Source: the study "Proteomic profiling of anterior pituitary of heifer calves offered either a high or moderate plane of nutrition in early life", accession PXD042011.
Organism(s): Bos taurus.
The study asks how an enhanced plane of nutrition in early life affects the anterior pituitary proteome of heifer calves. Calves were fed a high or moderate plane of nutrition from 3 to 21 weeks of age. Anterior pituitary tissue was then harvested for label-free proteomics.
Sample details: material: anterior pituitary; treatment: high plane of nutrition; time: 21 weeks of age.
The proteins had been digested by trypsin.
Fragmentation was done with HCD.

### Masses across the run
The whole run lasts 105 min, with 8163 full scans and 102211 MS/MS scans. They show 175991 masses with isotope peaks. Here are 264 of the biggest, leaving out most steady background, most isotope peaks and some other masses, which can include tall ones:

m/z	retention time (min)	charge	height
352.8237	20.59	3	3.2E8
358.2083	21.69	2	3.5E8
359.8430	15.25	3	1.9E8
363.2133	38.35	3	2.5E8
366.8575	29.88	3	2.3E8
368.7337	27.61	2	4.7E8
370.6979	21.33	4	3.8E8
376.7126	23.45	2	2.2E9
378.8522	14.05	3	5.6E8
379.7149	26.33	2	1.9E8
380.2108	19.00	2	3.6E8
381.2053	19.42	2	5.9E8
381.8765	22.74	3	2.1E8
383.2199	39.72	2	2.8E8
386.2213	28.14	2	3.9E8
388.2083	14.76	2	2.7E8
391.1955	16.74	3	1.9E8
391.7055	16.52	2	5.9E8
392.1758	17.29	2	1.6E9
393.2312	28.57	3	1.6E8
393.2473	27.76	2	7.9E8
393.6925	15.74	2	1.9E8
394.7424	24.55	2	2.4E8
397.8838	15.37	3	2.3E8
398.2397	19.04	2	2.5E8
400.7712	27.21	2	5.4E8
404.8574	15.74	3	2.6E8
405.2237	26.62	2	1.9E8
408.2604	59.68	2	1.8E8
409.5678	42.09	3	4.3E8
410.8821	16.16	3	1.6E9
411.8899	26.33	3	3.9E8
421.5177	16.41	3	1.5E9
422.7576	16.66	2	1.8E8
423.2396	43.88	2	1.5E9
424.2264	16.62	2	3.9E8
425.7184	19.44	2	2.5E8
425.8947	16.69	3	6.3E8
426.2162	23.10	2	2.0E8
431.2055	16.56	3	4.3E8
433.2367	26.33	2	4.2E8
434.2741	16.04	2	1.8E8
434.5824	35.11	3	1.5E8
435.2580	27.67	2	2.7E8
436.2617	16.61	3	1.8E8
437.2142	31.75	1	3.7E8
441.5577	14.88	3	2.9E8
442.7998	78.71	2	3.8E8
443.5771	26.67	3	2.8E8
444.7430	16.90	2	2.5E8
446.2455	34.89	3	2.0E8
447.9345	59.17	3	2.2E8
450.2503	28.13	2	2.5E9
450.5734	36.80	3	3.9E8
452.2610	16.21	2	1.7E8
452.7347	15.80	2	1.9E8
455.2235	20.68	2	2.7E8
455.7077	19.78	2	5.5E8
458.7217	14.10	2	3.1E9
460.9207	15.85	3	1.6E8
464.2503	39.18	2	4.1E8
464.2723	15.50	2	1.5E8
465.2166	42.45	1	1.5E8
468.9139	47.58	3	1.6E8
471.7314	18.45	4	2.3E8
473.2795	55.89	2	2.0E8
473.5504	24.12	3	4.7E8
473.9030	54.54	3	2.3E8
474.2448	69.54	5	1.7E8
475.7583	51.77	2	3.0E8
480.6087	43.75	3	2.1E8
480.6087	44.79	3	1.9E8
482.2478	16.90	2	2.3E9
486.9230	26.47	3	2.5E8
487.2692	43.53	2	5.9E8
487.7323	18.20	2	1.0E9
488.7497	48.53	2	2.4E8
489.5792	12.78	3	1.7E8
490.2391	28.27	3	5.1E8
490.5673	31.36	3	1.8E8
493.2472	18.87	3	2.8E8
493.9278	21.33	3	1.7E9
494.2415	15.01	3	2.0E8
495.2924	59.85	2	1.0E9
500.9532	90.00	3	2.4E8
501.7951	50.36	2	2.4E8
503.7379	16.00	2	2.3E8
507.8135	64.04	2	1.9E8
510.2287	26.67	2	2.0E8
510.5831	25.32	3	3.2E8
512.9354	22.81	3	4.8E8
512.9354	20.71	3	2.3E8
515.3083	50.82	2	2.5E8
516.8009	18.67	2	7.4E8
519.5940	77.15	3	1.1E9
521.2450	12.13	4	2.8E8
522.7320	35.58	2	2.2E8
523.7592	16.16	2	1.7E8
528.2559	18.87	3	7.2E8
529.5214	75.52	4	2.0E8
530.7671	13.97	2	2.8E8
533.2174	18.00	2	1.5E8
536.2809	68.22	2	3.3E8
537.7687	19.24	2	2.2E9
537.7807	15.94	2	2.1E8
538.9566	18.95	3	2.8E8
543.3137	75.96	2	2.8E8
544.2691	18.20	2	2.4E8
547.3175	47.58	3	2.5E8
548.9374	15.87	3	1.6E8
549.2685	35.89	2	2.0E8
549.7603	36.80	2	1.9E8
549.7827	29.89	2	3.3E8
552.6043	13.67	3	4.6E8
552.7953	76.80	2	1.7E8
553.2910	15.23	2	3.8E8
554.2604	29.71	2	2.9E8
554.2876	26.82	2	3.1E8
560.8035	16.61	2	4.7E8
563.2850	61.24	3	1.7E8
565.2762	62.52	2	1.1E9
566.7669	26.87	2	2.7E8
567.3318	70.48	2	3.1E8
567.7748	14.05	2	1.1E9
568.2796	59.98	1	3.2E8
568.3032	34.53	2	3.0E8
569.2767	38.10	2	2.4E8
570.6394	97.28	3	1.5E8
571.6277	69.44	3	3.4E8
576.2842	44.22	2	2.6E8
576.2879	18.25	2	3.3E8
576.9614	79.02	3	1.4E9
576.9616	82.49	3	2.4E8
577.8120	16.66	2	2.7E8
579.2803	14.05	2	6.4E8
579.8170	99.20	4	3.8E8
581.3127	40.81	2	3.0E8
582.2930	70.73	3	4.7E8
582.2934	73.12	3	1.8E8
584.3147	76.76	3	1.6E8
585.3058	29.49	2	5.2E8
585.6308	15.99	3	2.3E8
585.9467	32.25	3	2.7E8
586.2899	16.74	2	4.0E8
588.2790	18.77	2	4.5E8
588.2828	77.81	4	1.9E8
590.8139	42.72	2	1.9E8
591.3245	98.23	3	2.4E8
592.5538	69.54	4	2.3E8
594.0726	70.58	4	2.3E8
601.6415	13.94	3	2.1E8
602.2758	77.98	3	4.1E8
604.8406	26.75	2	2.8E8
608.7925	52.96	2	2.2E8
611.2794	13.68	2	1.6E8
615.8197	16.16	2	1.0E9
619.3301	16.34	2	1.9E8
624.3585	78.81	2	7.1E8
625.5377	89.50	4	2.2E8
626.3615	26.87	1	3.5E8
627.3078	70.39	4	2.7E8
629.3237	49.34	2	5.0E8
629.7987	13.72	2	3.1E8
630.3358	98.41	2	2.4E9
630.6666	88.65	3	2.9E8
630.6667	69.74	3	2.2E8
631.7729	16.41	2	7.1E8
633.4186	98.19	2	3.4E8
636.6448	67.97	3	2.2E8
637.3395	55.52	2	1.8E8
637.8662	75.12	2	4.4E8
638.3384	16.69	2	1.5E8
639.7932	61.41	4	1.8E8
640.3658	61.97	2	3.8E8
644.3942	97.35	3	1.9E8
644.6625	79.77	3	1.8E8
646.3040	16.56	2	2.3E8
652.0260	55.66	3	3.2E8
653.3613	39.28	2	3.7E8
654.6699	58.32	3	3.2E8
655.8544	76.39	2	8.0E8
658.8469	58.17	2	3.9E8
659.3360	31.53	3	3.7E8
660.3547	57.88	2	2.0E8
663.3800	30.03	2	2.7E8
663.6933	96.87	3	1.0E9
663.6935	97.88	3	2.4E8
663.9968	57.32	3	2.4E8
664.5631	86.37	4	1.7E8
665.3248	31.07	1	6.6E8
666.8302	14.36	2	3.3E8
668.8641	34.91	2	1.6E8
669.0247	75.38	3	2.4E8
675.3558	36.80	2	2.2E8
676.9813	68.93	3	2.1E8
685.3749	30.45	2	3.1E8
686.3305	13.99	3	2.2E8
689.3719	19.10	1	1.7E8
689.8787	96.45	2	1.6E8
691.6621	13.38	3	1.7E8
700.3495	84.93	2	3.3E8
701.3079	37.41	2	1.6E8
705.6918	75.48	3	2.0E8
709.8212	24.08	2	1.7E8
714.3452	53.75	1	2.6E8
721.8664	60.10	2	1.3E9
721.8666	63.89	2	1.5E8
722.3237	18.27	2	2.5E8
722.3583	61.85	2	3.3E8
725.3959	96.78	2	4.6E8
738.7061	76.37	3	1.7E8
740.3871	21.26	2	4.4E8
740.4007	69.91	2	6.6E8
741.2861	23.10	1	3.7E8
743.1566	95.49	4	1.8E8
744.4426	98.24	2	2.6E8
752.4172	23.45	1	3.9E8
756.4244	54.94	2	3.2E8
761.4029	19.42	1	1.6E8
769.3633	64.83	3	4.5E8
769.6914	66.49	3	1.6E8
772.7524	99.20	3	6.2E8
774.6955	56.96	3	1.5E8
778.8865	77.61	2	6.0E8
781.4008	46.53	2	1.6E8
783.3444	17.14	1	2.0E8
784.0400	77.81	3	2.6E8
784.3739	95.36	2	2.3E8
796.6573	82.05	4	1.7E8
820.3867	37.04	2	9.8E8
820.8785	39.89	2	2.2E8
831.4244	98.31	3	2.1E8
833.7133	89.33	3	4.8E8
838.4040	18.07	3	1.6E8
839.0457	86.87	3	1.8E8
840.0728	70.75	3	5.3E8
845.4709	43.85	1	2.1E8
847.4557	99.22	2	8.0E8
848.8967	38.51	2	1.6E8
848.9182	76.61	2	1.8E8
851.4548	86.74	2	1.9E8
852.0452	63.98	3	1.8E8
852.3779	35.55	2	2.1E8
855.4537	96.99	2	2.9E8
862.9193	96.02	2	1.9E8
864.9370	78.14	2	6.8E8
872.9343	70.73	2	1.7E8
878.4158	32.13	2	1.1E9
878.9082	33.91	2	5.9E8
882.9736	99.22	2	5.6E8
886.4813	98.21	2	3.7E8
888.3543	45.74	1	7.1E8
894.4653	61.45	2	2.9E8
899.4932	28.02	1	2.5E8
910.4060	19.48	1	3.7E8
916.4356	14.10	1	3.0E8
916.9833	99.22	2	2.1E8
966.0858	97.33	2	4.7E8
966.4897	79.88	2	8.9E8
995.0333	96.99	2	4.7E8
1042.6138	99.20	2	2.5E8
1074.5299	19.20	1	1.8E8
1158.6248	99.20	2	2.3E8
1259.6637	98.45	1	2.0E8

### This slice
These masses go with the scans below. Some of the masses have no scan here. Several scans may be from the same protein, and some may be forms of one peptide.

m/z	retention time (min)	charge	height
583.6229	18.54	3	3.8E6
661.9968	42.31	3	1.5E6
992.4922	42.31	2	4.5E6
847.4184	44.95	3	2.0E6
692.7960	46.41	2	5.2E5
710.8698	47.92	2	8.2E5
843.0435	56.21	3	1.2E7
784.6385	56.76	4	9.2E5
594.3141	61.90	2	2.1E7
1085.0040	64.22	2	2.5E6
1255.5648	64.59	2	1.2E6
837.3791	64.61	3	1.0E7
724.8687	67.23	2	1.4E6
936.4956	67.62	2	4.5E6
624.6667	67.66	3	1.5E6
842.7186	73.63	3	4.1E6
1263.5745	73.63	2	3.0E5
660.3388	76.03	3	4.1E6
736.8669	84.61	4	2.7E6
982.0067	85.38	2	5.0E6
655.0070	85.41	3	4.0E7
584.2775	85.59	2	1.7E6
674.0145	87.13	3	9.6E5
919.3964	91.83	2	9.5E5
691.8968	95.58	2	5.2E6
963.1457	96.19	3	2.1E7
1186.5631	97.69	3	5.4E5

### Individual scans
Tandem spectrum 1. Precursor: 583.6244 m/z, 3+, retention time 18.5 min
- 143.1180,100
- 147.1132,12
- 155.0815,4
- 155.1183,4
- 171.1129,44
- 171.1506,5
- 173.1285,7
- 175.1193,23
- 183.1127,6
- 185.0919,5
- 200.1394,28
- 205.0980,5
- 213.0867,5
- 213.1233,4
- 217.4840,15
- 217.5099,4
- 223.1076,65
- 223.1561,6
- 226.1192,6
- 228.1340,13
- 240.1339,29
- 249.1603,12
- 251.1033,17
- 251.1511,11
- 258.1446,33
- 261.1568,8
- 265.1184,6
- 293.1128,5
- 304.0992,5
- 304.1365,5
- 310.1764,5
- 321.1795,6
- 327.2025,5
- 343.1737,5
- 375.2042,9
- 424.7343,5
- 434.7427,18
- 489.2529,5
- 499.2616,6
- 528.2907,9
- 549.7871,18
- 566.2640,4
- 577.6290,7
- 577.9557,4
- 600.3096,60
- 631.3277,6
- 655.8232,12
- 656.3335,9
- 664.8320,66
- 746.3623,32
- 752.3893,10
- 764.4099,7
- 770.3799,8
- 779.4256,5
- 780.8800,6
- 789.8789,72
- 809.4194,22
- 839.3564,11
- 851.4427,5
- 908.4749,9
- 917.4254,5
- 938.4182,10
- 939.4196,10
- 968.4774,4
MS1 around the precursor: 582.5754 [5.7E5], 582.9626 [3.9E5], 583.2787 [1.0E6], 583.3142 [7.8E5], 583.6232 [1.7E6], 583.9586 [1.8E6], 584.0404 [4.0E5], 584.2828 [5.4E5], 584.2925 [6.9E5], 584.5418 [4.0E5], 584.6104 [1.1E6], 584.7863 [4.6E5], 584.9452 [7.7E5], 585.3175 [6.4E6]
Marked peaks: y1 at 175.1193; y5 at 528.2907; y8^2+ at 434.7427; y9^2+ at 499.2616; y10^2+ at 549.7871; y11^2+ at 600.3096; y12^2+ at 664.8320; y13^2+ at 746.3623; y14^2+ at 789.8789; b2 at 171.1129; b3 at 258.1446; y3-NH3 at 343.1737; y7-NH3 at 764.4099; y8-NH3 at 851.4427; y12-H2O^2+ at 655.8232; y14-H2O^2+ at 780.8800; b3-H2O at 240.1339; a2 at 143.1180; internal-SP at 185.0919; internal-SY-CO at 223.1076; internal-PAG at 226.1192; internal-SY at 251.1033; internal-YE-CO at 265.1184; internal-YE at 293.1128
Call: GLSYETTESPRPAGQR
Estimated confidence: secure

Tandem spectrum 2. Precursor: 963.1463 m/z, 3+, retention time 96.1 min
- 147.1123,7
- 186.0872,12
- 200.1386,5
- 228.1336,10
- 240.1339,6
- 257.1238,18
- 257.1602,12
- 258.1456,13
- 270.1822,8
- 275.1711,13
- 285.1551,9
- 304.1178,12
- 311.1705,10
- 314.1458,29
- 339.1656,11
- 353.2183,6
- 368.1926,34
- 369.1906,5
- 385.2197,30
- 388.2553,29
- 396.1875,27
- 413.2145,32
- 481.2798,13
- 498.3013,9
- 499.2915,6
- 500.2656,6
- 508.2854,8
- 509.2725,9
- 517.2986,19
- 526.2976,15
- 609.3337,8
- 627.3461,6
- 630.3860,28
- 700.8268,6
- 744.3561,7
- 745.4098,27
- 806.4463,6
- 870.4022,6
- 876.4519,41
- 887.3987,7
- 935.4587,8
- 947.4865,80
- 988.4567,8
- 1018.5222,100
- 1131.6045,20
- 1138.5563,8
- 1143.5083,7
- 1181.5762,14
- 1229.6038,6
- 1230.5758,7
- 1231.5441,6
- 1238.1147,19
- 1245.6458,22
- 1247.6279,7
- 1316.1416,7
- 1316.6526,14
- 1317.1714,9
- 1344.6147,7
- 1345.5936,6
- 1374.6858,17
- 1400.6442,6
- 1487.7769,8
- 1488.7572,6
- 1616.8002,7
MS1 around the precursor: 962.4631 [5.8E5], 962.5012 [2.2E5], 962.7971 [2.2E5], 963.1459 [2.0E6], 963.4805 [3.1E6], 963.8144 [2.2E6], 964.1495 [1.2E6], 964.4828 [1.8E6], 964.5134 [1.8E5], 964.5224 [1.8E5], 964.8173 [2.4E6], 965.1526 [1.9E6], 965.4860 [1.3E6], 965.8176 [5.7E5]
Marked peaks: y1 at 147.1123; y2 at 275.1711; y3 at 388.2553; y4 at 517.2986; y5 at 630.3860; y6 at 745.4098; y7 at 876.4519; y8 at 947.4865; y9 at 1018.5222; y10 at 1131.6045; y11 at 1245.6458; y12 at 1374.6858; y13 at 1487.7769; y14 at 1616.8002; y20^2+ at 1181.5762; y21^2+ at 1238.1147; y23^2+ at 1316.1416; b3 at 257.1238; b4 at 314.1458; b5 at 413.2145; b6 at 526.2976; b7 at 627.3461; b11 at 1143.5083; b13 at 1400.6442; b13^2+ at 700.8268; b17^2+ at 935.4587; y2-H2O at 257.1602; y2-NH3 at 258.1456; y4-H2O at 499.2915; y4-NH3 at 500.2656; y21-NH3^2+ at 1229.6038; b5-NH3 at 396.1875; b6-H2O at 508.2854; b6-NH3 at 509.2725; b7-H2O at 609.3337; b16-NH3^2+ at 870.4022; a5 at 385.2197; a6 at 498.3013; internal-GQ at 186.0872; internal-NL-CO at 200.1386; internal-NL at 228.1336; internal-GVL at 270.1822; internal-QGV at 285.1551; y23^2+ 13C at 1316.6526
Call: AGQGVLTEEEEKELENLAAMDLELQK
Estimated confidence: secure

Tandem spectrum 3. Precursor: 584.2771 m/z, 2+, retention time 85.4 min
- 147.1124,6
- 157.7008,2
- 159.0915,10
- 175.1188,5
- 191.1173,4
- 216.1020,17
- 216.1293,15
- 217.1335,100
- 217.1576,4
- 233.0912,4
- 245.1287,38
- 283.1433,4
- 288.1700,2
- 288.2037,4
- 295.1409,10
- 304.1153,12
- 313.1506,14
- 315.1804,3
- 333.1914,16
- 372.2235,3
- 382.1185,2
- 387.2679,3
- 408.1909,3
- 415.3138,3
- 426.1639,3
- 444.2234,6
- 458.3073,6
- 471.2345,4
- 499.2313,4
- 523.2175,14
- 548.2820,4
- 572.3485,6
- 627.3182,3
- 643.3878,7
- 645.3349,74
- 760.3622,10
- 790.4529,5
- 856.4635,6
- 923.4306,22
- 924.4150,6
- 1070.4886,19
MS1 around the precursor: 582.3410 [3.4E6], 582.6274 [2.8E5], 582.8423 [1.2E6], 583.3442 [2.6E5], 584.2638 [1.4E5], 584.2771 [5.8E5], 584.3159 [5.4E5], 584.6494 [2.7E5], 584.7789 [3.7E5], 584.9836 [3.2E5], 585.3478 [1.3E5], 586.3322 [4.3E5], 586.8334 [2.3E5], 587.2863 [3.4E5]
Marked peaks: y1 at 147.1124; y2 at 333.1914; y4 at 548.2820; y5 at 645.3349; y6 at 760.3622; y7 at 923.4306; y8 at 1070.4886; b2 at 245.1287; b3 at 408.1909; b4 at 523.2175; y2-H2O at 315.1804; y3-NH3 at 444.2234; y5-H2O at 627.3182; a2 at 217.1335; internal-PSQ-H2O at 295.1409; internal-PSQ at 313.1506; internal-FYD at 426.1639; internal-PSQW at 499.2313; imm(W) at 159.0915
Call: PFYDPSQWK
Estimated confidence: secure

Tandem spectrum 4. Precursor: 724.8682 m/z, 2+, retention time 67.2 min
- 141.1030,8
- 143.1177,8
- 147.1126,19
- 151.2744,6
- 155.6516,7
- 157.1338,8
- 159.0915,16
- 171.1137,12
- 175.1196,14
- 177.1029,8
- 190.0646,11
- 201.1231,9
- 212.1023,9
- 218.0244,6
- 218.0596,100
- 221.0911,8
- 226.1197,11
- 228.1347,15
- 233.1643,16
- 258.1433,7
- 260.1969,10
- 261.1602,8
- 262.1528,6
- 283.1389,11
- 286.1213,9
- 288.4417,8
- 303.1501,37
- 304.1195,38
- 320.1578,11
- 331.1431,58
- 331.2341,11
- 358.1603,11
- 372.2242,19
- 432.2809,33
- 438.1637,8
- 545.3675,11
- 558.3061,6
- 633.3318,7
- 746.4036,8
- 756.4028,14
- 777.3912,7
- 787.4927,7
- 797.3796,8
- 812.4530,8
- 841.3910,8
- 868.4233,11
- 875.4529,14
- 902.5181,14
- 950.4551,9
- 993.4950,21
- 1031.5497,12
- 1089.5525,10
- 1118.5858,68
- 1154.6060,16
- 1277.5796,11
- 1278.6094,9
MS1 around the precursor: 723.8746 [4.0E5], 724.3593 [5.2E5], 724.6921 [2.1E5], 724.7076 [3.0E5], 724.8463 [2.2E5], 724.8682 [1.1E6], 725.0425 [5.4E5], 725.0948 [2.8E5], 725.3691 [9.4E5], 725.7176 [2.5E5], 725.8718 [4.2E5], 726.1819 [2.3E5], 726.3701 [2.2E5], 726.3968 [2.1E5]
Marked peaks: y1 at 147.1126; y2 at 260.1969; y3 at 331.2341; y4 at 432.2809; y5 at 545.3675; y7 at 787.4927; y8 at 902.5181; y10 at 1118.5858; b2 at 218.0596; b3 at 331.1431; a2 at 190.0646; a3 at 303.1501; internal-GI-CO at 143.1177; internal-GI at 171.1137; internal-IS at 201.1231; internal-GIS at 258.1433; internal-DEL at 358.1603
Call: C[Carbamidomethyl]GISEDELITAIK
Estimated confidence: secure

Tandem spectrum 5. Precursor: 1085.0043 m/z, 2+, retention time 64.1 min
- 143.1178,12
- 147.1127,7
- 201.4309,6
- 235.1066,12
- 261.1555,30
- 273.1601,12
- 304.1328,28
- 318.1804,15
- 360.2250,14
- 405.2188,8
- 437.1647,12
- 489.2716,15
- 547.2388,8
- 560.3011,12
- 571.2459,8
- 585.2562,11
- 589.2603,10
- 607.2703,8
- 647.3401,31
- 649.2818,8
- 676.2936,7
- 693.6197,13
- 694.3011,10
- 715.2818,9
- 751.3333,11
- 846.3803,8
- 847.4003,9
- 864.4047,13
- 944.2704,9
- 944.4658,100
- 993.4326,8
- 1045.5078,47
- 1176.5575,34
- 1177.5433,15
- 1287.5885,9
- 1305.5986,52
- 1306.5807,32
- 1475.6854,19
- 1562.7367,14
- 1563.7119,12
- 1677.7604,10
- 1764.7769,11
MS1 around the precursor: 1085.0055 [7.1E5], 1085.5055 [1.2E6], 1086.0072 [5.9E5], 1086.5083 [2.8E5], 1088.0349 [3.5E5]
Marked peaks: y1 at 147.1127; y2 at 261.1555; y3 at 360.2250; y4 at 489.2716; y5 at 560.3011; y6 at 647.3401; y8 at 847.4003; y9 at 944.4658; y10 at 1045.5078; y11 at 1176.5575; y12 at 1305.5986; y14 at 1475.6854; y15 at 1562.7367; y16 at 1677.7604; y17 at 1764.7769; b3 at 318.1804; b4 at 405.2188; b6 at 607.2703; b7 at 694.3011; b8 at 751.3333; b9 at 864.4047; b10 at 993.4326; y12-H2O at 1287.5885; b6-H2O at 589.2603; b7-H2O at 676.2936; a2 at 143.1178; internal-FS at 235.1066; internal-FSSD at 437.1647
Call: GLFSSDSGIEMTPAESAEVNK
Estimated confidence: secure

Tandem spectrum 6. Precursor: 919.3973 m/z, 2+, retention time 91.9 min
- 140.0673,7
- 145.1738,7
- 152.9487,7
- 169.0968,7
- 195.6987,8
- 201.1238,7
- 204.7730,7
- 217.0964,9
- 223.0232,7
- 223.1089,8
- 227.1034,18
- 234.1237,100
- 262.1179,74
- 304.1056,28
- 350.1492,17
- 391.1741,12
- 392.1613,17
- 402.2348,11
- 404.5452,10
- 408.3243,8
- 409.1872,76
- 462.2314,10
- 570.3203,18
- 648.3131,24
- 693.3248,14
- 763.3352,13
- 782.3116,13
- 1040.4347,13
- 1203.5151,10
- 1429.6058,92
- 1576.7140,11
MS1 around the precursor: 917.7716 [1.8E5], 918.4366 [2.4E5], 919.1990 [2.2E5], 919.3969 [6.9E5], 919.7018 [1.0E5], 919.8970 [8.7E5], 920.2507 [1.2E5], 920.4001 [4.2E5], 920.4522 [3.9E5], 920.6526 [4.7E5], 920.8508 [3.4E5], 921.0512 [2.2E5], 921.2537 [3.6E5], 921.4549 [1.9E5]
Marked peaks: y3 at 462.2314; y4 at 648.3131; y5 at 763.3352; y7 at 1040.4347; y8 at 1203.5151; y10 at 1429.6058; b2 at 262.1179; b3 at 409.1872; b3-H2O at 391.1741; b3-NH3 at 392.1613; a2 at 234.1237; internal-PE at 227.1034
Call: NFFPEYNYDWWEK
Estimated confidence: secure

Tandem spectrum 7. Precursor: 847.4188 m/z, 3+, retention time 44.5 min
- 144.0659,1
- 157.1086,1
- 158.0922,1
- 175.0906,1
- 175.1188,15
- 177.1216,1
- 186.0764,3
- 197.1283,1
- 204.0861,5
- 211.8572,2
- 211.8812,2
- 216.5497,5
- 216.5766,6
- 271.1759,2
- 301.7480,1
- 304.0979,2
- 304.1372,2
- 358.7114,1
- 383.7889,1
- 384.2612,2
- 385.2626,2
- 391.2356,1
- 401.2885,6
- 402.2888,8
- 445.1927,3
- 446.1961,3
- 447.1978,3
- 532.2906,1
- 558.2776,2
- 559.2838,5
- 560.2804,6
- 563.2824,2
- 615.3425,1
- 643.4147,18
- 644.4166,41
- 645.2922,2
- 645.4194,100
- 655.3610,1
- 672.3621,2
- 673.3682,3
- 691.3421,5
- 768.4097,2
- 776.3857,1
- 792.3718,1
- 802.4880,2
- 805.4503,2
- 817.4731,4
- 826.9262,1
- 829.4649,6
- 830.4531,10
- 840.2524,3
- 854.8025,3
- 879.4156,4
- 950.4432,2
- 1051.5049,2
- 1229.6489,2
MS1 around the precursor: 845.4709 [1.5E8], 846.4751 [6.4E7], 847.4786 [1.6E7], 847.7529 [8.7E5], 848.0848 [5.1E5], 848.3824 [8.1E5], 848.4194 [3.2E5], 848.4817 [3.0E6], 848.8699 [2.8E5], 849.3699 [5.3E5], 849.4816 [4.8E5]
Marked peaks: y1 at 175.1188; y5 at 563.2824; y7 at 691.3421; y8 at 792.3718; y9 at 879.4156; y10 at 950.4432; y11 at 1051.5049; b8 at 768.4097; b13 at 1229.6489; b13^2+ at 615.3425; y1-H2O at 157.1086; y1-NH3 at 158.0922
Call: ELGSGPARPPPVAMETASTGASDVSR
Estimated confidence: probable

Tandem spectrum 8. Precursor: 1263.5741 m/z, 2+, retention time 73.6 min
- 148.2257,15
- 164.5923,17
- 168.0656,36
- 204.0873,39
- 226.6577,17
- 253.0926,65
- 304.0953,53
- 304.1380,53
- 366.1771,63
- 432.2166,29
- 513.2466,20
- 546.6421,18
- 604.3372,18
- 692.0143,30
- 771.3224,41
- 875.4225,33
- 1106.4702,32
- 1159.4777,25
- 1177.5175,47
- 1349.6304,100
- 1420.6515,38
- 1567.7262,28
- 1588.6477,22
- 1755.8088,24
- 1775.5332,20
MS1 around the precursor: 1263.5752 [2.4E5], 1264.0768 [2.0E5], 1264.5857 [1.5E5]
Marked peaks: y3 at 432.2166; y7 at 875.4225; y11 at 1349.6304; y12 at 1420.6515; y13 at 1567.7262; y15 at 1755.8088; b2 at 253.0926; b3 at 366.1771; b4 at 513.2466; b6 at 771.3224; b9 at 1106.4702; b10 at 1177.5175
Call: DHLFEESTFAPYVDNISEEQR
Estimated confidence: probable

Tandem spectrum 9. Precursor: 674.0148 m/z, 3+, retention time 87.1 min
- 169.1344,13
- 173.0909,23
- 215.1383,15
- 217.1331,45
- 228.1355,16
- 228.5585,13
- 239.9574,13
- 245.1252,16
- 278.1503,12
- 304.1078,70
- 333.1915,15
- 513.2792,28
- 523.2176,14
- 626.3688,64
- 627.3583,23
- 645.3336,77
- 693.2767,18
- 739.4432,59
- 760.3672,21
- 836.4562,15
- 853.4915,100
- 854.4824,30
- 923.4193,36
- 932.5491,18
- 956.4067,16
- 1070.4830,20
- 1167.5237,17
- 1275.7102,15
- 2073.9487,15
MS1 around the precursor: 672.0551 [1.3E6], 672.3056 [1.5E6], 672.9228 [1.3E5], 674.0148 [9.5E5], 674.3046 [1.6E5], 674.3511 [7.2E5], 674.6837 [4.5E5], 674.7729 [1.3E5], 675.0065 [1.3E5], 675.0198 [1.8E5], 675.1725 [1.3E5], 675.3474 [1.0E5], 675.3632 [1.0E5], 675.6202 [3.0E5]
Compared with scan 3, this peptide measures about 852.48 Da heavier. The peaks in common include scan 3's y2, y5, y6, y7 and y8.
Marked peaks: y2 at 333.1915; y5 at 645.3336; y6 at 760.3672; y7 at 923.4193; y8 at 1070.4830; y9 at 1167.5237; b4 at 513.2792; b5 at 626.3688; b6 at 739.4432; b7 at 853.4915; b7-NH3 at 836.4562; b8-H2O at 932.5491; internal-LN at 228.1355; internal-PFYD at 523.2176
Call: [Carbamidomethyl]-RLGELLNPFYDPSQWK
Estimated confidence: uncertain
Could also be: RLGE[Carbamidomethyl]LLNPFYDPSQWK (outside chance)

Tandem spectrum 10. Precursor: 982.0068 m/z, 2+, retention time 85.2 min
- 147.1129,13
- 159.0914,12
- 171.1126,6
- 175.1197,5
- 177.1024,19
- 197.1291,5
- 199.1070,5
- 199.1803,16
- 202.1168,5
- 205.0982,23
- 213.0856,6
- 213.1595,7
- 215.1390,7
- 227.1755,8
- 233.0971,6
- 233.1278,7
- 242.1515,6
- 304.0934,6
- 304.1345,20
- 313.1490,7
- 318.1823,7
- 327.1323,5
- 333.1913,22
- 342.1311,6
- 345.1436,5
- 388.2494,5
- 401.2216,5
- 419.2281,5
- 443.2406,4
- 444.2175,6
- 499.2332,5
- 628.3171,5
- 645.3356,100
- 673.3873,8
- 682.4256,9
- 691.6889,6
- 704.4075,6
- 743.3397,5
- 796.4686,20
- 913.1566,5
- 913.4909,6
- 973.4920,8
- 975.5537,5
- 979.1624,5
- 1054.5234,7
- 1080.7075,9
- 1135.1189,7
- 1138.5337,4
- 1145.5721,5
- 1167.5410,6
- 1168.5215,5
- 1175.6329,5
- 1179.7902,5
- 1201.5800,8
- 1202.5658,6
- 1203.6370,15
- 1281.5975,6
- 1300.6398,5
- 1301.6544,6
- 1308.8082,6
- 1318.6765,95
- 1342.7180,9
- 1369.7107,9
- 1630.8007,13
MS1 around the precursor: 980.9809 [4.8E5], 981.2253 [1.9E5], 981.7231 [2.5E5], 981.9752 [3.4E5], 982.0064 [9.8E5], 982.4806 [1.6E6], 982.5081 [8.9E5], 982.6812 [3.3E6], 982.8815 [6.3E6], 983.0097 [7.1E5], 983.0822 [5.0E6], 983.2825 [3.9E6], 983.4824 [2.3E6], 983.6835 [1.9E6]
Relative to scan 3, the neutral mass is about 795.46 Da heavier. Recurring here: that scan's y1, y2 and y5. Moved by the same mass: scan 3's b3 to 1203.6370 (b10 here), b4 to 1318.6765 (b11 here).
Marked peaks: y1 at 147.1129; y2 at 333.1913; y5 at 645.3356; y9 at 1167.5410; y10 at 1281.5975; b6 at 682.4256; b7 at 796.4686; b10 at 1203.6370; b11 at 1318.6765; b14 at 1630.8007; y3-H2O at 443.2406; y3-NH3 at 444.2175; y5-NH3 at 628.3171; y6-NH3 at 743.3397; b11-NH3 at 1301.6544; precursor-NH3^2+ at 973.4920; internal-LG at 171.1126; internal-LL-CO at 199.1803; internal-DP at 213.0856; internal-LL at 227.1755; internal-PSQ at 313.1490; internal-PSQW at 499.2332; imm(W) at 159.0914
Call: RLGELLNPFYDPSQWK
Estimated confidence: probable

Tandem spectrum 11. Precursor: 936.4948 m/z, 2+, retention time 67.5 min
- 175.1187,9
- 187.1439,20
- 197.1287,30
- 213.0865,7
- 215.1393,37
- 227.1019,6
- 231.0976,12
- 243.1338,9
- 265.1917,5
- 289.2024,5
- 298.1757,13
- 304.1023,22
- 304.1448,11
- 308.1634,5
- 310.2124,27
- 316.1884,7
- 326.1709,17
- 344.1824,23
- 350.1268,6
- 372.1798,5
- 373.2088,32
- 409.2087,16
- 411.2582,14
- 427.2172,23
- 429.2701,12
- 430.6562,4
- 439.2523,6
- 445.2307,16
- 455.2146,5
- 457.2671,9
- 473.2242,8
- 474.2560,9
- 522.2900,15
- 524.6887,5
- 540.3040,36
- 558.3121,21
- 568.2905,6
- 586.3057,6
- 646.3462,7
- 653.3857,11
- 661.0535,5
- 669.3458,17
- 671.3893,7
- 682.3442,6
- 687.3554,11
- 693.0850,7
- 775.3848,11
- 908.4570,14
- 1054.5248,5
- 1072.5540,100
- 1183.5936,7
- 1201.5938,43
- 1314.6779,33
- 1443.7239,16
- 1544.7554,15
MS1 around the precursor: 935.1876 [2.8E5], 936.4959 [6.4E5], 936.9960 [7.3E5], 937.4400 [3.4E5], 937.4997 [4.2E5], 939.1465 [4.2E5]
Marked peaks: y3 at 373.2088; y4 at 474.2560; y6 at 646.3462; y7 at 775.3848; y10 at 1072.5540; y11 at 1201.5938; y12 at 1314.6779; y13 at 1443.7239; b2 at 215.1393; b4 at 429.2701; b5 at 558.3121; y11-H2O at 1183.5936; b2-H2O at 197.1287; b3-H2O at 310.2124; b4-H2O at 411.2582; b5-H2O at 540.3040; b6-H2O at 653.3857; a2 at 187.1439; internal-TE-H2O at 213.0865; internal-EP at 227.1019; internal-TE at 231.0976; internal-EI at 243.1338; internal-PSI at 298.1757; internal-TLT at 316.1884; internal-LTE-H2O at 326.1709; internal-LTE at 344.1824; internal-EIE at 372.1798; internal-IEPS at 427.2172; internal-TLTE at 445.2307; internal-LTEI at 457.2671; internal-TEIE at 473.2242
Call: ITLTEIEPSIETATPEK
Estimated confidence: secure

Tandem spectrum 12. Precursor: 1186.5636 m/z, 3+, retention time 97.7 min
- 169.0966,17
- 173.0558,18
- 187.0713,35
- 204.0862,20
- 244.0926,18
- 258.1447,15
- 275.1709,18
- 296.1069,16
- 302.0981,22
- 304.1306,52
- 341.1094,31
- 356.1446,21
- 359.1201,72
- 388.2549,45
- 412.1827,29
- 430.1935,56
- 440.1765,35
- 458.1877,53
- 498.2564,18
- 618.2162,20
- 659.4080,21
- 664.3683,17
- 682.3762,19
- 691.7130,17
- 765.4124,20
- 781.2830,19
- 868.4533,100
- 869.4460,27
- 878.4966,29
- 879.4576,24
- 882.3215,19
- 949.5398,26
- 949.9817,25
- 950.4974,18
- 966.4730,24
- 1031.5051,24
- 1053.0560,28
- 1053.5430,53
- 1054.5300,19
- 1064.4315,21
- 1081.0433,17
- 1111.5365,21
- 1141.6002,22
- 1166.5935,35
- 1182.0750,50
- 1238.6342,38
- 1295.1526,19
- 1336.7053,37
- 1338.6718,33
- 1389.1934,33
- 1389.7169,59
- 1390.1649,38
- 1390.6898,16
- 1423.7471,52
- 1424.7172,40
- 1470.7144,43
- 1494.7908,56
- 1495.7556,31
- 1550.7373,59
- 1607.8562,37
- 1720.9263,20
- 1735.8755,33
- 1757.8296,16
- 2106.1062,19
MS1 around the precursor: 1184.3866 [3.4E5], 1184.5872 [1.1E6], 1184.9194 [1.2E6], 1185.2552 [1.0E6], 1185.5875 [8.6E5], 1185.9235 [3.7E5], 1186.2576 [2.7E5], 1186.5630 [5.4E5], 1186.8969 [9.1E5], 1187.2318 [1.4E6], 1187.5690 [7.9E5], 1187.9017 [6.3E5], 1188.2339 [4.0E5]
Marked peaks: y2 at 275.1709; y3 at 388.2549; y6 at 659.4080; y15 at 1735.8755; y15^2+ at 868.4533; y16^2+ at 949.9817; y17^2+ at 1031.5051; y18^2+ at 1081.0433; y20^2+ at 1182.0750; y21^2+ at 1238.6342; y22^2+ at 1295.1526; y23^2+ at 1338.6718; y24^2+ at 1389.1934; y25^2+ at 1470.7144; y26^2+ at 1550.7373; b2 at 173.0558; b3 at 302.0981; b4 at 359.1201; b5 at 458.1877; b6 at 618.2162; b7 at 781.2830; b8 at 882.3215; y2-NH3 at 258.1447; y9-NH3 at 1053.5430; b4-H2O at 341.1094; b5-H2O at 440.1765; b10-H2O at 1064.4315; a5 at 430.1935; internal-GE at 187.0713; internal-GEG at 244.0926; internal-TYF at 412.1827
Call: DGEGVC[Carbamidomethyl]YTSLISDVYYPPREDATYFTGILQK
Estimated confidence: secure

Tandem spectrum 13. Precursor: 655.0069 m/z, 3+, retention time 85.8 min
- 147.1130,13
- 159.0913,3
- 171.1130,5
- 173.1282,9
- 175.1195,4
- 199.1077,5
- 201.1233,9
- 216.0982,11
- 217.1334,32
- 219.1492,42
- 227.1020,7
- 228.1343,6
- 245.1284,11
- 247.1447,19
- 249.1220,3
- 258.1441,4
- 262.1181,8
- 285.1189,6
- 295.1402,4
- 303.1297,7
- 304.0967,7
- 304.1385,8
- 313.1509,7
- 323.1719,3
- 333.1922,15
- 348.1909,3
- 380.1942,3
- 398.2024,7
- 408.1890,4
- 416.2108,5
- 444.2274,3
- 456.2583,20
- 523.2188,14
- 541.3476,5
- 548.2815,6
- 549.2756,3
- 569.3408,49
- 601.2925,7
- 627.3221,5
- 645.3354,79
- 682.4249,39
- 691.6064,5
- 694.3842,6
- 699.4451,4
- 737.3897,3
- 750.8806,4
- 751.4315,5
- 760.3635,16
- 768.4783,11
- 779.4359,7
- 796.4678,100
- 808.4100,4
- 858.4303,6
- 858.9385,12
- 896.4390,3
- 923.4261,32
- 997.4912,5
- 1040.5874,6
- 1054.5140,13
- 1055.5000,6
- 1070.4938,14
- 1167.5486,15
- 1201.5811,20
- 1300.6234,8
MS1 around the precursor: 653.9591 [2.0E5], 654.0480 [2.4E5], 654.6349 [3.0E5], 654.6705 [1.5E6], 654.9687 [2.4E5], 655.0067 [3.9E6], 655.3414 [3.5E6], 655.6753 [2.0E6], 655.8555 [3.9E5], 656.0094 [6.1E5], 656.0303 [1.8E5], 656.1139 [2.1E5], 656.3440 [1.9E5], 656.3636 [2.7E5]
Same neutral mass as scan 10, at another charge. The peaks in common include that scan's b6, b7, y1, y2, y5 and y9.
Marked peaks: y1 at 147.1130; y2 at 333.1922; y4 at 548.2815; y5 at 645.3354; y5^2+ at 323.1719; y6 at 760.3635; y7 at 923.4261; y8 at 1070.4938; y9 at 1167.5486; b4 at 456.2583; b5 at 569.3408; b6 at 682.4249; b7 at 796.4678; b9 at 1040.5874; y3-NH3 at 444.2274; y5-H2O at 627.3221; b7-NH3 at 779.4359; a5 at 541.3476; a7 at 768.4783; internal-LG at 171.1130; internal-SQ at 216.0982; internal-PF-CO at 217.1334; internal-LN at 228.1343; internal-PF at 245.1284; internal-PSQ-H2O at 295.1402; internal-PSQ at 313.1509; internal-PFY at 408.1890; internal-PFYD at 523.2188; imm(W) at 159.0913
Call: RLGELLNPFYDPSQWK
Estimated confidence: secure
Apparently also in the isolation window: VFTNSLVFGTSDRVYEK (3+), giving b2 at 247.1447; b3 at 348.1909; y5 at 694.3842; y8 at 997.4912; y9 at 1054.5140; y10 at 1201.5811

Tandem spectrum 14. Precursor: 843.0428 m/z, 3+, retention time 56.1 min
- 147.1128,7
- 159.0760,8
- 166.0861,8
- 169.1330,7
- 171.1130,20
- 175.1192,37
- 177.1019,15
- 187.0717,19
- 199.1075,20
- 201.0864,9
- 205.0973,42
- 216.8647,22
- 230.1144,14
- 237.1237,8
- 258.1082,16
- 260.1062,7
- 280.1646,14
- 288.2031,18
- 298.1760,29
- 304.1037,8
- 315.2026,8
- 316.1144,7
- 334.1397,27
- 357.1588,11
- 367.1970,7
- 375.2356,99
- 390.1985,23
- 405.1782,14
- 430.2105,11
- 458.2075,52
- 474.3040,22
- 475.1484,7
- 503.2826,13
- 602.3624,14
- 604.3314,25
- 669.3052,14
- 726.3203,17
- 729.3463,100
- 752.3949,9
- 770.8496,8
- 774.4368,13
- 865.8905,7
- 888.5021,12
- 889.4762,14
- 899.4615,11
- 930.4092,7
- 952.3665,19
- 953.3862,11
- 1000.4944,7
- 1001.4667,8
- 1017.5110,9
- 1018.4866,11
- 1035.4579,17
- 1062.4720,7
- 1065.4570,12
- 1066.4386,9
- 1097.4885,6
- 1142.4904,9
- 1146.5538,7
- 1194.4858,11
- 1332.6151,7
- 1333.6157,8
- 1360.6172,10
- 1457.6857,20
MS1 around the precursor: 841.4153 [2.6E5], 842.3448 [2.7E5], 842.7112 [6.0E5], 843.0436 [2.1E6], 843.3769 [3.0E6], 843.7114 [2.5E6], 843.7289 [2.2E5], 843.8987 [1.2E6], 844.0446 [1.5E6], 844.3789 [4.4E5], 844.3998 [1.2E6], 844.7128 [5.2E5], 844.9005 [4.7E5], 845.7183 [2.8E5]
Marked peaks: y1 at 147.1128; y3 at 390.1985; y4 at 503.2826; y5 at 604.3314; y7 at 774.4368; y12 at 1333.6157; y20^2+ at 1142.4904; b8 at 952.3665; b9 at 1065.4570; b10 at 1194.4858; y9-H2O at 1000.4944; y9-NH3 at 1001.4667; b17-H2O^2+ at 953.3862
Call: KDPM[Oxidation]DDSFLEGEEEN[Deamidated]GLTLNEK
Estimated confidence: uncertain
Could also be: KDP[Oxidation]MDDSFLEGEEEN[Deamidated]GLTLNEK (outside chance); KDPM[Oxidation]DDSFLEGEEENGLTLNEK via the M+1 peak (outside chance)

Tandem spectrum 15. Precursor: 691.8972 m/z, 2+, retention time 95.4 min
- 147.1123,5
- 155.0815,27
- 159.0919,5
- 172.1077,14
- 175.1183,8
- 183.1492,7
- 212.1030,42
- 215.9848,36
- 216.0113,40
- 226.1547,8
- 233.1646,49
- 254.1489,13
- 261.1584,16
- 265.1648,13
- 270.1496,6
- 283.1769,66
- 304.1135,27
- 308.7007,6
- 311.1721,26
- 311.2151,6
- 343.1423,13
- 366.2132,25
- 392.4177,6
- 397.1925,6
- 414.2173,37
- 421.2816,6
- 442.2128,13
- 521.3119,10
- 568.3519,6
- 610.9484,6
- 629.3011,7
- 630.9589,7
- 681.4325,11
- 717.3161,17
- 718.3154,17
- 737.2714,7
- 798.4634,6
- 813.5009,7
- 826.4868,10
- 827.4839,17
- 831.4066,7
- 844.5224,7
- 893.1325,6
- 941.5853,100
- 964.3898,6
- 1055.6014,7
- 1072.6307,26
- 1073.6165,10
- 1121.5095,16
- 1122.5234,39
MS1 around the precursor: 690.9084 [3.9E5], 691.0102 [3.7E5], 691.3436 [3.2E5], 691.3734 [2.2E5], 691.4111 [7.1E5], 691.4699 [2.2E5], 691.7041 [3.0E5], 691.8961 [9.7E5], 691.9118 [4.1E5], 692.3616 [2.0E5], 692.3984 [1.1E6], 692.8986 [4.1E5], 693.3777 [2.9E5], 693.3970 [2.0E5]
Marked peaks: y1 at 147.1123; y2 at 261.1584; y4 at 521.3119; y7 at 844.5224; y8 at 941.5853; y9 at 1072.6307; b2 at 155.0815; b3 at 212.1030; b4 at 311.1721; b5 at 442.2128; y9-NH3 at 1055.6014; a4 at 283.1769; a5 at 414.2173; internal-PGV at 254.1489; internal-PPLL at 421.2816; internal-PPLLF at 568.3519; internal-PPLLFL at 681.4325
Call: GPGVMPPLLFLNK
Estimated confidence: secure

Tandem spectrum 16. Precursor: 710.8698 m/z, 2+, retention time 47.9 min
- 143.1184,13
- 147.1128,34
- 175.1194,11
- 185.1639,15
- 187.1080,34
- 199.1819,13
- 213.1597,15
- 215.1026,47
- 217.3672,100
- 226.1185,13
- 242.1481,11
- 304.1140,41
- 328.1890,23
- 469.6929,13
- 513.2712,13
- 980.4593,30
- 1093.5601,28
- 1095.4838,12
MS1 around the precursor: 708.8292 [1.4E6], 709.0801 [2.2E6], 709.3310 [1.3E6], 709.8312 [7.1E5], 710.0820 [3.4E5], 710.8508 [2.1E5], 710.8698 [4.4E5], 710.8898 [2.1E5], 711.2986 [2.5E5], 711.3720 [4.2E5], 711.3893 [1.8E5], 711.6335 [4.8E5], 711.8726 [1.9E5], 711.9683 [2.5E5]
Marked peaks: y1 at 147.1128; y8 at 980.4593; y9 at 1093.5601; b2 at 215.1026; b3 at 328.1890; a2 at 187.1080; internal-VI-CO at 185.1639; internal-VI at 213.1597
Call: DVIINQEGEYIK
Estimated confidence: probable

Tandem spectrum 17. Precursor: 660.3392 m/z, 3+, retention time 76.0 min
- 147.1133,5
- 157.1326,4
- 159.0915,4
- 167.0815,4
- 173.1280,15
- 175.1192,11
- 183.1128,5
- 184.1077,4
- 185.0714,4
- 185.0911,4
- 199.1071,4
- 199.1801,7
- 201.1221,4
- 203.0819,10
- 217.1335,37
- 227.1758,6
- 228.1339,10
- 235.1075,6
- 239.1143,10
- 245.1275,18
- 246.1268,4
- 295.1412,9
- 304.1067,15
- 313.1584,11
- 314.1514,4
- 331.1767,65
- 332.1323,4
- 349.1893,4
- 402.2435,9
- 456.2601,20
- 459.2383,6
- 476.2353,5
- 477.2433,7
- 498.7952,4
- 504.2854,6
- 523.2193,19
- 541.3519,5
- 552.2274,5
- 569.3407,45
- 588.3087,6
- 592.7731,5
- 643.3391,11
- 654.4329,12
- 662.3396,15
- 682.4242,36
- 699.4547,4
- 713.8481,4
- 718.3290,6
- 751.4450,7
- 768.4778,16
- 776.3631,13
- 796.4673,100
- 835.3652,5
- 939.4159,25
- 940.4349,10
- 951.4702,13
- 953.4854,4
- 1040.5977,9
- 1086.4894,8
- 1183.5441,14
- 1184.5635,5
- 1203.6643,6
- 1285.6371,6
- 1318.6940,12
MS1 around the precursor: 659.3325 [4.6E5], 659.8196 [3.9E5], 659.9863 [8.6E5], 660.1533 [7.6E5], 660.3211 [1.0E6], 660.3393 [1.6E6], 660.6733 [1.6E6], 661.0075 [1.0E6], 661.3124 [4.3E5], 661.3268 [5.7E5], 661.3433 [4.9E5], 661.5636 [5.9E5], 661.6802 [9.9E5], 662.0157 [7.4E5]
Against scan 10, the neutral mass is about 16.00 Da heavier. Shared peaks include that scan's b6, b7, b11 and y1. Moved by the same mass: scan 10's y2 to 349.1893, y9 to 1183.5441.
Marked peaks: y1 at 147.1133; y2 at 349.1893; y3 at 477.2433; y6 at 776.3631; y7 at 939.4159; y8 at 1086.4894; y9 at 1183.5441; b4 at 456.2601; b5 at 569.3407; b6 at 682.4242; b7 at 796.4673; b9 at 1040.5977; b10 at 1203.6643; b11 at 1318.6940; y2-H2O at 331.1767; y3-H2O at 459.2383; a6 at 654.4329; a7 at 768.4778; internal-PFYD at 523.2193; imm(W) at 159.0915
Call: RLGELLNPFYDPSQW[Oxidation]K
Estimated confidence: probable

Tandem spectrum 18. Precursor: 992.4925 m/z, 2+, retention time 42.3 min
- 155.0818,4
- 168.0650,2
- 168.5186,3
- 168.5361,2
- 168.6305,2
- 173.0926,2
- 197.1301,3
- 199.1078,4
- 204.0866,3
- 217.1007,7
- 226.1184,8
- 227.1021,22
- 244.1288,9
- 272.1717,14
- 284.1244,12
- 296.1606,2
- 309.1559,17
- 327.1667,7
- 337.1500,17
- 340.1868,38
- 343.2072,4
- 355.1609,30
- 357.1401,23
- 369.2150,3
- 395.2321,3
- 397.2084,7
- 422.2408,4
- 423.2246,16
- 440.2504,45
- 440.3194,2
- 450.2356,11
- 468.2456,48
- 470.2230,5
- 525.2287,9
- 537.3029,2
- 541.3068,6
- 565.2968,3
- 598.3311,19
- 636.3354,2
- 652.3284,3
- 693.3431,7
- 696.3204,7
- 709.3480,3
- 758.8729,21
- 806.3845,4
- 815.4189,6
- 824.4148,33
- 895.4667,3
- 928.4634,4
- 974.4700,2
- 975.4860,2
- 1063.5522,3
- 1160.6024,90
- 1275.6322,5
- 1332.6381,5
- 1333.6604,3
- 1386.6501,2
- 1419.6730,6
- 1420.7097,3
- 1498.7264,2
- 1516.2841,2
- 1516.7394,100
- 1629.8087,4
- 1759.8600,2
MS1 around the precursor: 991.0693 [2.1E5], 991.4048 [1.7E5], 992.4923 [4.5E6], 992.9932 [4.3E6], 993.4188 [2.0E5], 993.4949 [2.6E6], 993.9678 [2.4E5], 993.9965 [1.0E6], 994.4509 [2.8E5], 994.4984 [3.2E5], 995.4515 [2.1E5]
Marked peaks: y2 at 272.1717; y3 at 343.2072; y5 at 541.3068; y6 at 598.3311; y9 at 895.4667; y11 at 1063.5522; y12 at 1160.6024; y13 at 1275.6322; y15 at 1419.6730; y16 at 1516.7394; y16^2+ at 758.8729; y17 at 1629.8087; y17^2+ at 815.4189; y19^2+ at 928.4634; b3 at 226.1184; b4 at 355.1609; b5 at 468.2456; b6 at 565.2968; b7 at 652.3284; b8 at 709.3480; b15 at 1386.6501; y10-NH3 at 975.4860; y16-H2O at 1498.7264; b4-H2O at 337.1500; b5-H2O at 450.2356; a4 at 327.1667; a5 at 440.2504; a6 at 537.3029; internal-GP at 155.0818; internal-TA at 173.0926; internal-PT at 199.1078; internal-PE at 227.1021; internal-GPE at 284.1244; internal-PEL at 340.1868; internal-PSGD at 357.1401; internal-GPEL at 397.2084; internal-PSGDPA at 525.2287
Call: AGPELPSGDPAPAPEGPTAPR
Estimated confidence: secure

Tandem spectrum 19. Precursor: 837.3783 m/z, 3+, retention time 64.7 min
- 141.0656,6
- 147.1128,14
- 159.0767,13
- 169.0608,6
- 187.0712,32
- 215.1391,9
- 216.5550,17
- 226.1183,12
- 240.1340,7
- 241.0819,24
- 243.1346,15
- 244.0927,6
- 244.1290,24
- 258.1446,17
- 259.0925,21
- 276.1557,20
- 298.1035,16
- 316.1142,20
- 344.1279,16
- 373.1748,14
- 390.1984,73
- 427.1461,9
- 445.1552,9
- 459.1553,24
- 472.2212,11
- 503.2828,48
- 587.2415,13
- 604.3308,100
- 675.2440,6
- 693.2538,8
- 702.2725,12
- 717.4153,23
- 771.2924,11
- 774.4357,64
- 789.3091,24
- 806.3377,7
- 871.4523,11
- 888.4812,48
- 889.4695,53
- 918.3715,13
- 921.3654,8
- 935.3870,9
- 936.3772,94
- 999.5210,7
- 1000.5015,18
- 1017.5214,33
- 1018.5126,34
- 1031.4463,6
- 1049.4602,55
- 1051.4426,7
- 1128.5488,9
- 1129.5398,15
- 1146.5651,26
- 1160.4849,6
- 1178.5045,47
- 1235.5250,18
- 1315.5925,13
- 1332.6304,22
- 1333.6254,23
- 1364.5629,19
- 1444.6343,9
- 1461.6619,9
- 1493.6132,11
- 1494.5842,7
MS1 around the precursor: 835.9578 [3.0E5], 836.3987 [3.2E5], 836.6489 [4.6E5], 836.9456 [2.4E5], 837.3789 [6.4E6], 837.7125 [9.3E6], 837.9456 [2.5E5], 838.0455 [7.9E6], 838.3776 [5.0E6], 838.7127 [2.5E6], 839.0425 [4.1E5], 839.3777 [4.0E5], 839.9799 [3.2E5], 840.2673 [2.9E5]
Marked peaks: y1 at 147.1128; y2 at 276.1557; y3 at 390.1984; y4 at 503.2828; y5 at 604.3308; y6 at 717.4153; y7 at 774.4357; y8 at 888.4812; y9 at 1017.5214; y10 at 1146.5651; y12 at 1332.6304; y13 at 1461.6619; b2 at 244.1290; b4 at 472.2212; b6 at 702.2725; b7 at 789.3091; b8 at 936.3772; b9 at 1049.4602; b10 at 1178.5045; b11 at 1235.5250; b12 at 1364.5629; b13 at 1493.6132; y2-H2O at 258.1446; y3-NH3 at 373.1748; y8-NH3 at 871.4523; y9-NH3 at 1000.5015; y10-H2O at 1128.5488; y10-NH3 at 1129.5398; y12-NH3 at 1315.5925; y13-NH3 at 1444.6343; b2-H2O at 226.1183; b7-H2O at 771.2924; b8-H2O at 918.3715; b9-H2O at 1031.4463; b10-H2O at 1160.4849; internal-EG-CO at 159.0767; internal-EG-H2O at 169.0608; internal-EG at 187.0712; internal-LT at 215.1391; internal-EE-H2O at 241.0819; internal-LE at 243.1346; internal-EN at 244.0927; internal-EE at 259.0925; internal-EGE-H2O at 298.1035; internal-EGE at 316.1142; internal-DPM at 344.1279; internal-EGEE at 445.1552; internal-DPMD at 459.1553; internal-PMDDSF at 693.2538; y12 13C at 1333.6254
Call: KDPMDDSFLEGEEENGLTLNEK
Estimated confidence: secure

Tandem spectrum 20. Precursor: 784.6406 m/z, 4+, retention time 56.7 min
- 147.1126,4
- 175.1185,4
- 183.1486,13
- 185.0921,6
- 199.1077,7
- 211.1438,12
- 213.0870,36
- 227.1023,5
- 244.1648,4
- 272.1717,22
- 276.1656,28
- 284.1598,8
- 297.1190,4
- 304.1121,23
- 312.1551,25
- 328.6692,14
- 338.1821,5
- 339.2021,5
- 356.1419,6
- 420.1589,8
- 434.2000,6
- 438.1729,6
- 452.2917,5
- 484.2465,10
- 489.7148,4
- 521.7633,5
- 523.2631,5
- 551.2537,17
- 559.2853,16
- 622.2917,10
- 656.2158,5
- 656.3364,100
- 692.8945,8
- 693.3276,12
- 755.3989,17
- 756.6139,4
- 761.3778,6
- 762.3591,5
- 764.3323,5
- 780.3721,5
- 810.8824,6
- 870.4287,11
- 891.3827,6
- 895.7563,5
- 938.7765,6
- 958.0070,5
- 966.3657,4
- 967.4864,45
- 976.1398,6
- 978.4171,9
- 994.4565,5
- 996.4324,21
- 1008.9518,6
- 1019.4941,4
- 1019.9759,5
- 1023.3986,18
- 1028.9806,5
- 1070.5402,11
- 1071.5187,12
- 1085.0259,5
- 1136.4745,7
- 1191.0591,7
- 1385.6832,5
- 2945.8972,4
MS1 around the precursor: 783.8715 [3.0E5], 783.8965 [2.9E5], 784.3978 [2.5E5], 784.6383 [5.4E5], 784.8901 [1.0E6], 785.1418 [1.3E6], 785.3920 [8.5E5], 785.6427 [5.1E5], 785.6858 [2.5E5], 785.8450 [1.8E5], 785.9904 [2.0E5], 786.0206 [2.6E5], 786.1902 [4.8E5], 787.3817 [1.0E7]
Marked peaks: y1 at 175.1185; y2 at 272.1717; y5 at 559.2853; y6 at 656.3364; y6^2+ at 328.6692; y7 at 755.3989; y8 at 870.4287; y9 at 967.4864; y9^2+ at 484.2465; y20^2+ at 1070.5402; b4 at 438.1729; b5 at 551.2537; b6 at 622.2917; b7 at 693.3276; b8 at 780.3721; b10 at 996.4324; b15^2+ at 810.8824; b21^2+ at 1085.0259; b23^2+ at 1191.0591; b4-H2O at 420.1589; b8-H2O at 762.3591; b9-H2O at 891.3827; b10-H2O at 978.4171; b10-H2O^2+ at 489.7148; b20-H2O^2+ at 1019.4941; b20-NH3^2+ at 1019.9759; a5 at 523.2631; internal-LP-CO at 183.1486; internal-SP at 185.0921; internal-PE-CO at 199.1077; internal-LP at 211.1438; internal-PD at 213.0870; internal-PE at 227.1023; internal-SES at 304.1121; internal-PDV at 312.1551; internal-PEE at 356.1419
Call: ENGHIAASESPEELRPPGPSLPDVPGTEPR
Estimated confidence: probable

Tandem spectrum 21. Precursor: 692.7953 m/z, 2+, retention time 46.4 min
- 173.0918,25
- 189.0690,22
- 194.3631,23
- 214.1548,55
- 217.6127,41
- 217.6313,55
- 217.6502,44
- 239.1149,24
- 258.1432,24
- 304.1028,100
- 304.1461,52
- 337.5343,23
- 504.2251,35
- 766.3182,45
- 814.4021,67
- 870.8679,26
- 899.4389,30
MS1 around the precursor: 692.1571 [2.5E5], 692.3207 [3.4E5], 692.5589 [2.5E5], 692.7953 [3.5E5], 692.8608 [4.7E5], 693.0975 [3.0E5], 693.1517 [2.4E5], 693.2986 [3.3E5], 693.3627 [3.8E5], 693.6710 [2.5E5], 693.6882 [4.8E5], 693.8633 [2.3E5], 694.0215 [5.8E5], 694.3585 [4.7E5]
Marked peaks: b2 at 239.1149; b4 at 504.2251
Call: THHQSAC[Carbamidomethyl]LDC[Carbamidomethyl]R
Estimated confidence: uncertain

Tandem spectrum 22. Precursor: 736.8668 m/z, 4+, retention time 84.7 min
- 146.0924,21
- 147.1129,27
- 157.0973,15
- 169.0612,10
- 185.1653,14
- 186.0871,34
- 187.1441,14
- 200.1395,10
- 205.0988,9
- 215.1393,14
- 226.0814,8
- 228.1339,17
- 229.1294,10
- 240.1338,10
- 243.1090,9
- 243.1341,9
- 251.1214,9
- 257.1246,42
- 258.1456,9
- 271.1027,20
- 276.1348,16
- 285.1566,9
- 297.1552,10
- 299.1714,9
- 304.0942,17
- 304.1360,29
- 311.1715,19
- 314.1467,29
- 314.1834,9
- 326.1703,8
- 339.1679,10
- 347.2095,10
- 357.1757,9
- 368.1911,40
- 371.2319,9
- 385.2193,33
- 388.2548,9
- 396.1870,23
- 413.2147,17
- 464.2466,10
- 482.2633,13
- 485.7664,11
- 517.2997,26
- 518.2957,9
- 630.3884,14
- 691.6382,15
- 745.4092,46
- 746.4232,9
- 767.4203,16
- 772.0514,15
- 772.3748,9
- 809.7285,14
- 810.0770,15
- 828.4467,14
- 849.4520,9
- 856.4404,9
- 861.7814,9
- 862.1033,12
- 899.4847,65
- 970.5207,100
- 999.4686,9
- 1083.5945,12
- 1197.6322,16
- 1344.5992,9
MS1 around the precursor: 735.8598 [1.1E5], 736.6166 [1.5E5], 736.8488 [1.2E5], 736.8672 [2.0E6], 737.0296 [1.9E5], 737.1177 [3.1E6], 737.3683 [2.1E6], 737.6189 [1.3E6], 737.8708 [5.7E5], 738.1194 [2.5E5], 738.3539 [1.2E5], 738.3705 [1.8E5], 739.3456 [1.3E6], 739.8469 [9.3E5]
Marked peaks: nothing assigned
Call: none found

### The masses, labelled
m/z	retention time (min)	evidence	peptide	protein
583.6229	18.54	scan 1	GLSYETTESPRPAGQR	RTN1
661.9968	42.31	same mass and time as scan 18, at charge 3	AGPELPSGDPAPAPEGPTAPR	RTN1
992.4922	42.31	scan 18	AGPELPSGDPAPAPEGPTAPR	RTN1
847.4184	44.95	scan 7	ELGSGPARPPPVAMETASTGASDVSR	RTN1
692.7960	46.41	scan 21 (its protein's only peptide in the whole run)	THHQSAC[Carbamidomethyl]LDC[Carbamidomethyl]R (uncertain)	DCAF6, if the peptide is right (rests on one peptide)
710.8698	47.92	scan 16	DVIINQEGEYIK	EML4
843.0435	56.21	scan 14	KDPM[Oxidation]DDSFLEGEEEN[Deamidated]GLTLNEK (modification uncertain)	CHGB
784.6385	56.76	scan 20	ENGHIAASESPEELRPPGPSLPDVPGTEPR	RTN1
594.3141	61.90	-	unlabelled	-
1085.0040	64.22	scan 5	GLFSSDSGIEMTPAESAEVNK	RTN1
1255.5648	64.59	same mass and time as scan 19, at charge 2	KDPMDDSFLEGEEENGLTLNEK	CHGB
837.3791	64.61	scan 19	KDPMDDSFLEGEEENGLTLNEK	CHGB
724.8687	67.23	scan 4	C[Carbamidomethyl]GISEDELITAIK	RTN1
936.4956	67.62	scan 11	ITLTEIEPSIETATPEK	RTN1
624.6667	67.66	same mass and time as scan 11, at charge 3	ITLTEIEPSIETATPEK	RTN1
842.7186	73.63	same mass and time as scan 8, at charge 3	DHLFEESTFAPYVDNISEEQR	RTN1
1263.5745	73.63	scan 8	DHLFEESTFAPYVDNISEEQR	RTN1
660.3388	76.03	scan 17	RLGELLNPFYDPSQW[Oxidation]K	CHGB
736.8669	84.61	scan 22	unlabelled	-
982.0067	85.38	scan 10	RLGELLNPFYDPSQWK	CHGB
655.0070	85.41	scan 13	RLGELLNPFYDPSQWK	CHGB
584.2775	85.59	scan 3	PFYDPSQWK	CHGB
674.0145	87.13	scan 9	[Carbamidomethyl]-RLGELLNPFYDPSQWK (uncertain)	CHGB, if the peptide is right
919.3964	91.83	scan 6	NFFPEYNYDWWEK	CHGB
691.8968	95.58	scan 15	GPGVMPPLLFLNK	RTN1
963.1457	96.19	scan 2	AGQGVLTEEEEKELENLAAMDLELQK	CHGB
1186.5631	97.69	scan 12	DGEGVC[Carbamidomethyl]YTSLISDVYYPPREDATYFTGILQK	RTN1

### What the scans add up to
- Scans 1, 4, 5, 7, 8, 11, 12, 15, 18 and 20: 10 peptides of Reticulon (RTN1, E1BP30). These scans cover residues 62-87, 99-180, 252-272, 283-299, 349-361, 365-380, 532-552 and 574-586 of its 776 residues.
- Scans 2, 3, 6, 10, 13, 14, 17 and 19: 5 peptides of Secretogranin-1 (CHGB, P23389). These scans cover residues 486-501, 508-542 and 610-635 of its 646 residues. Scan 9 may belong here too.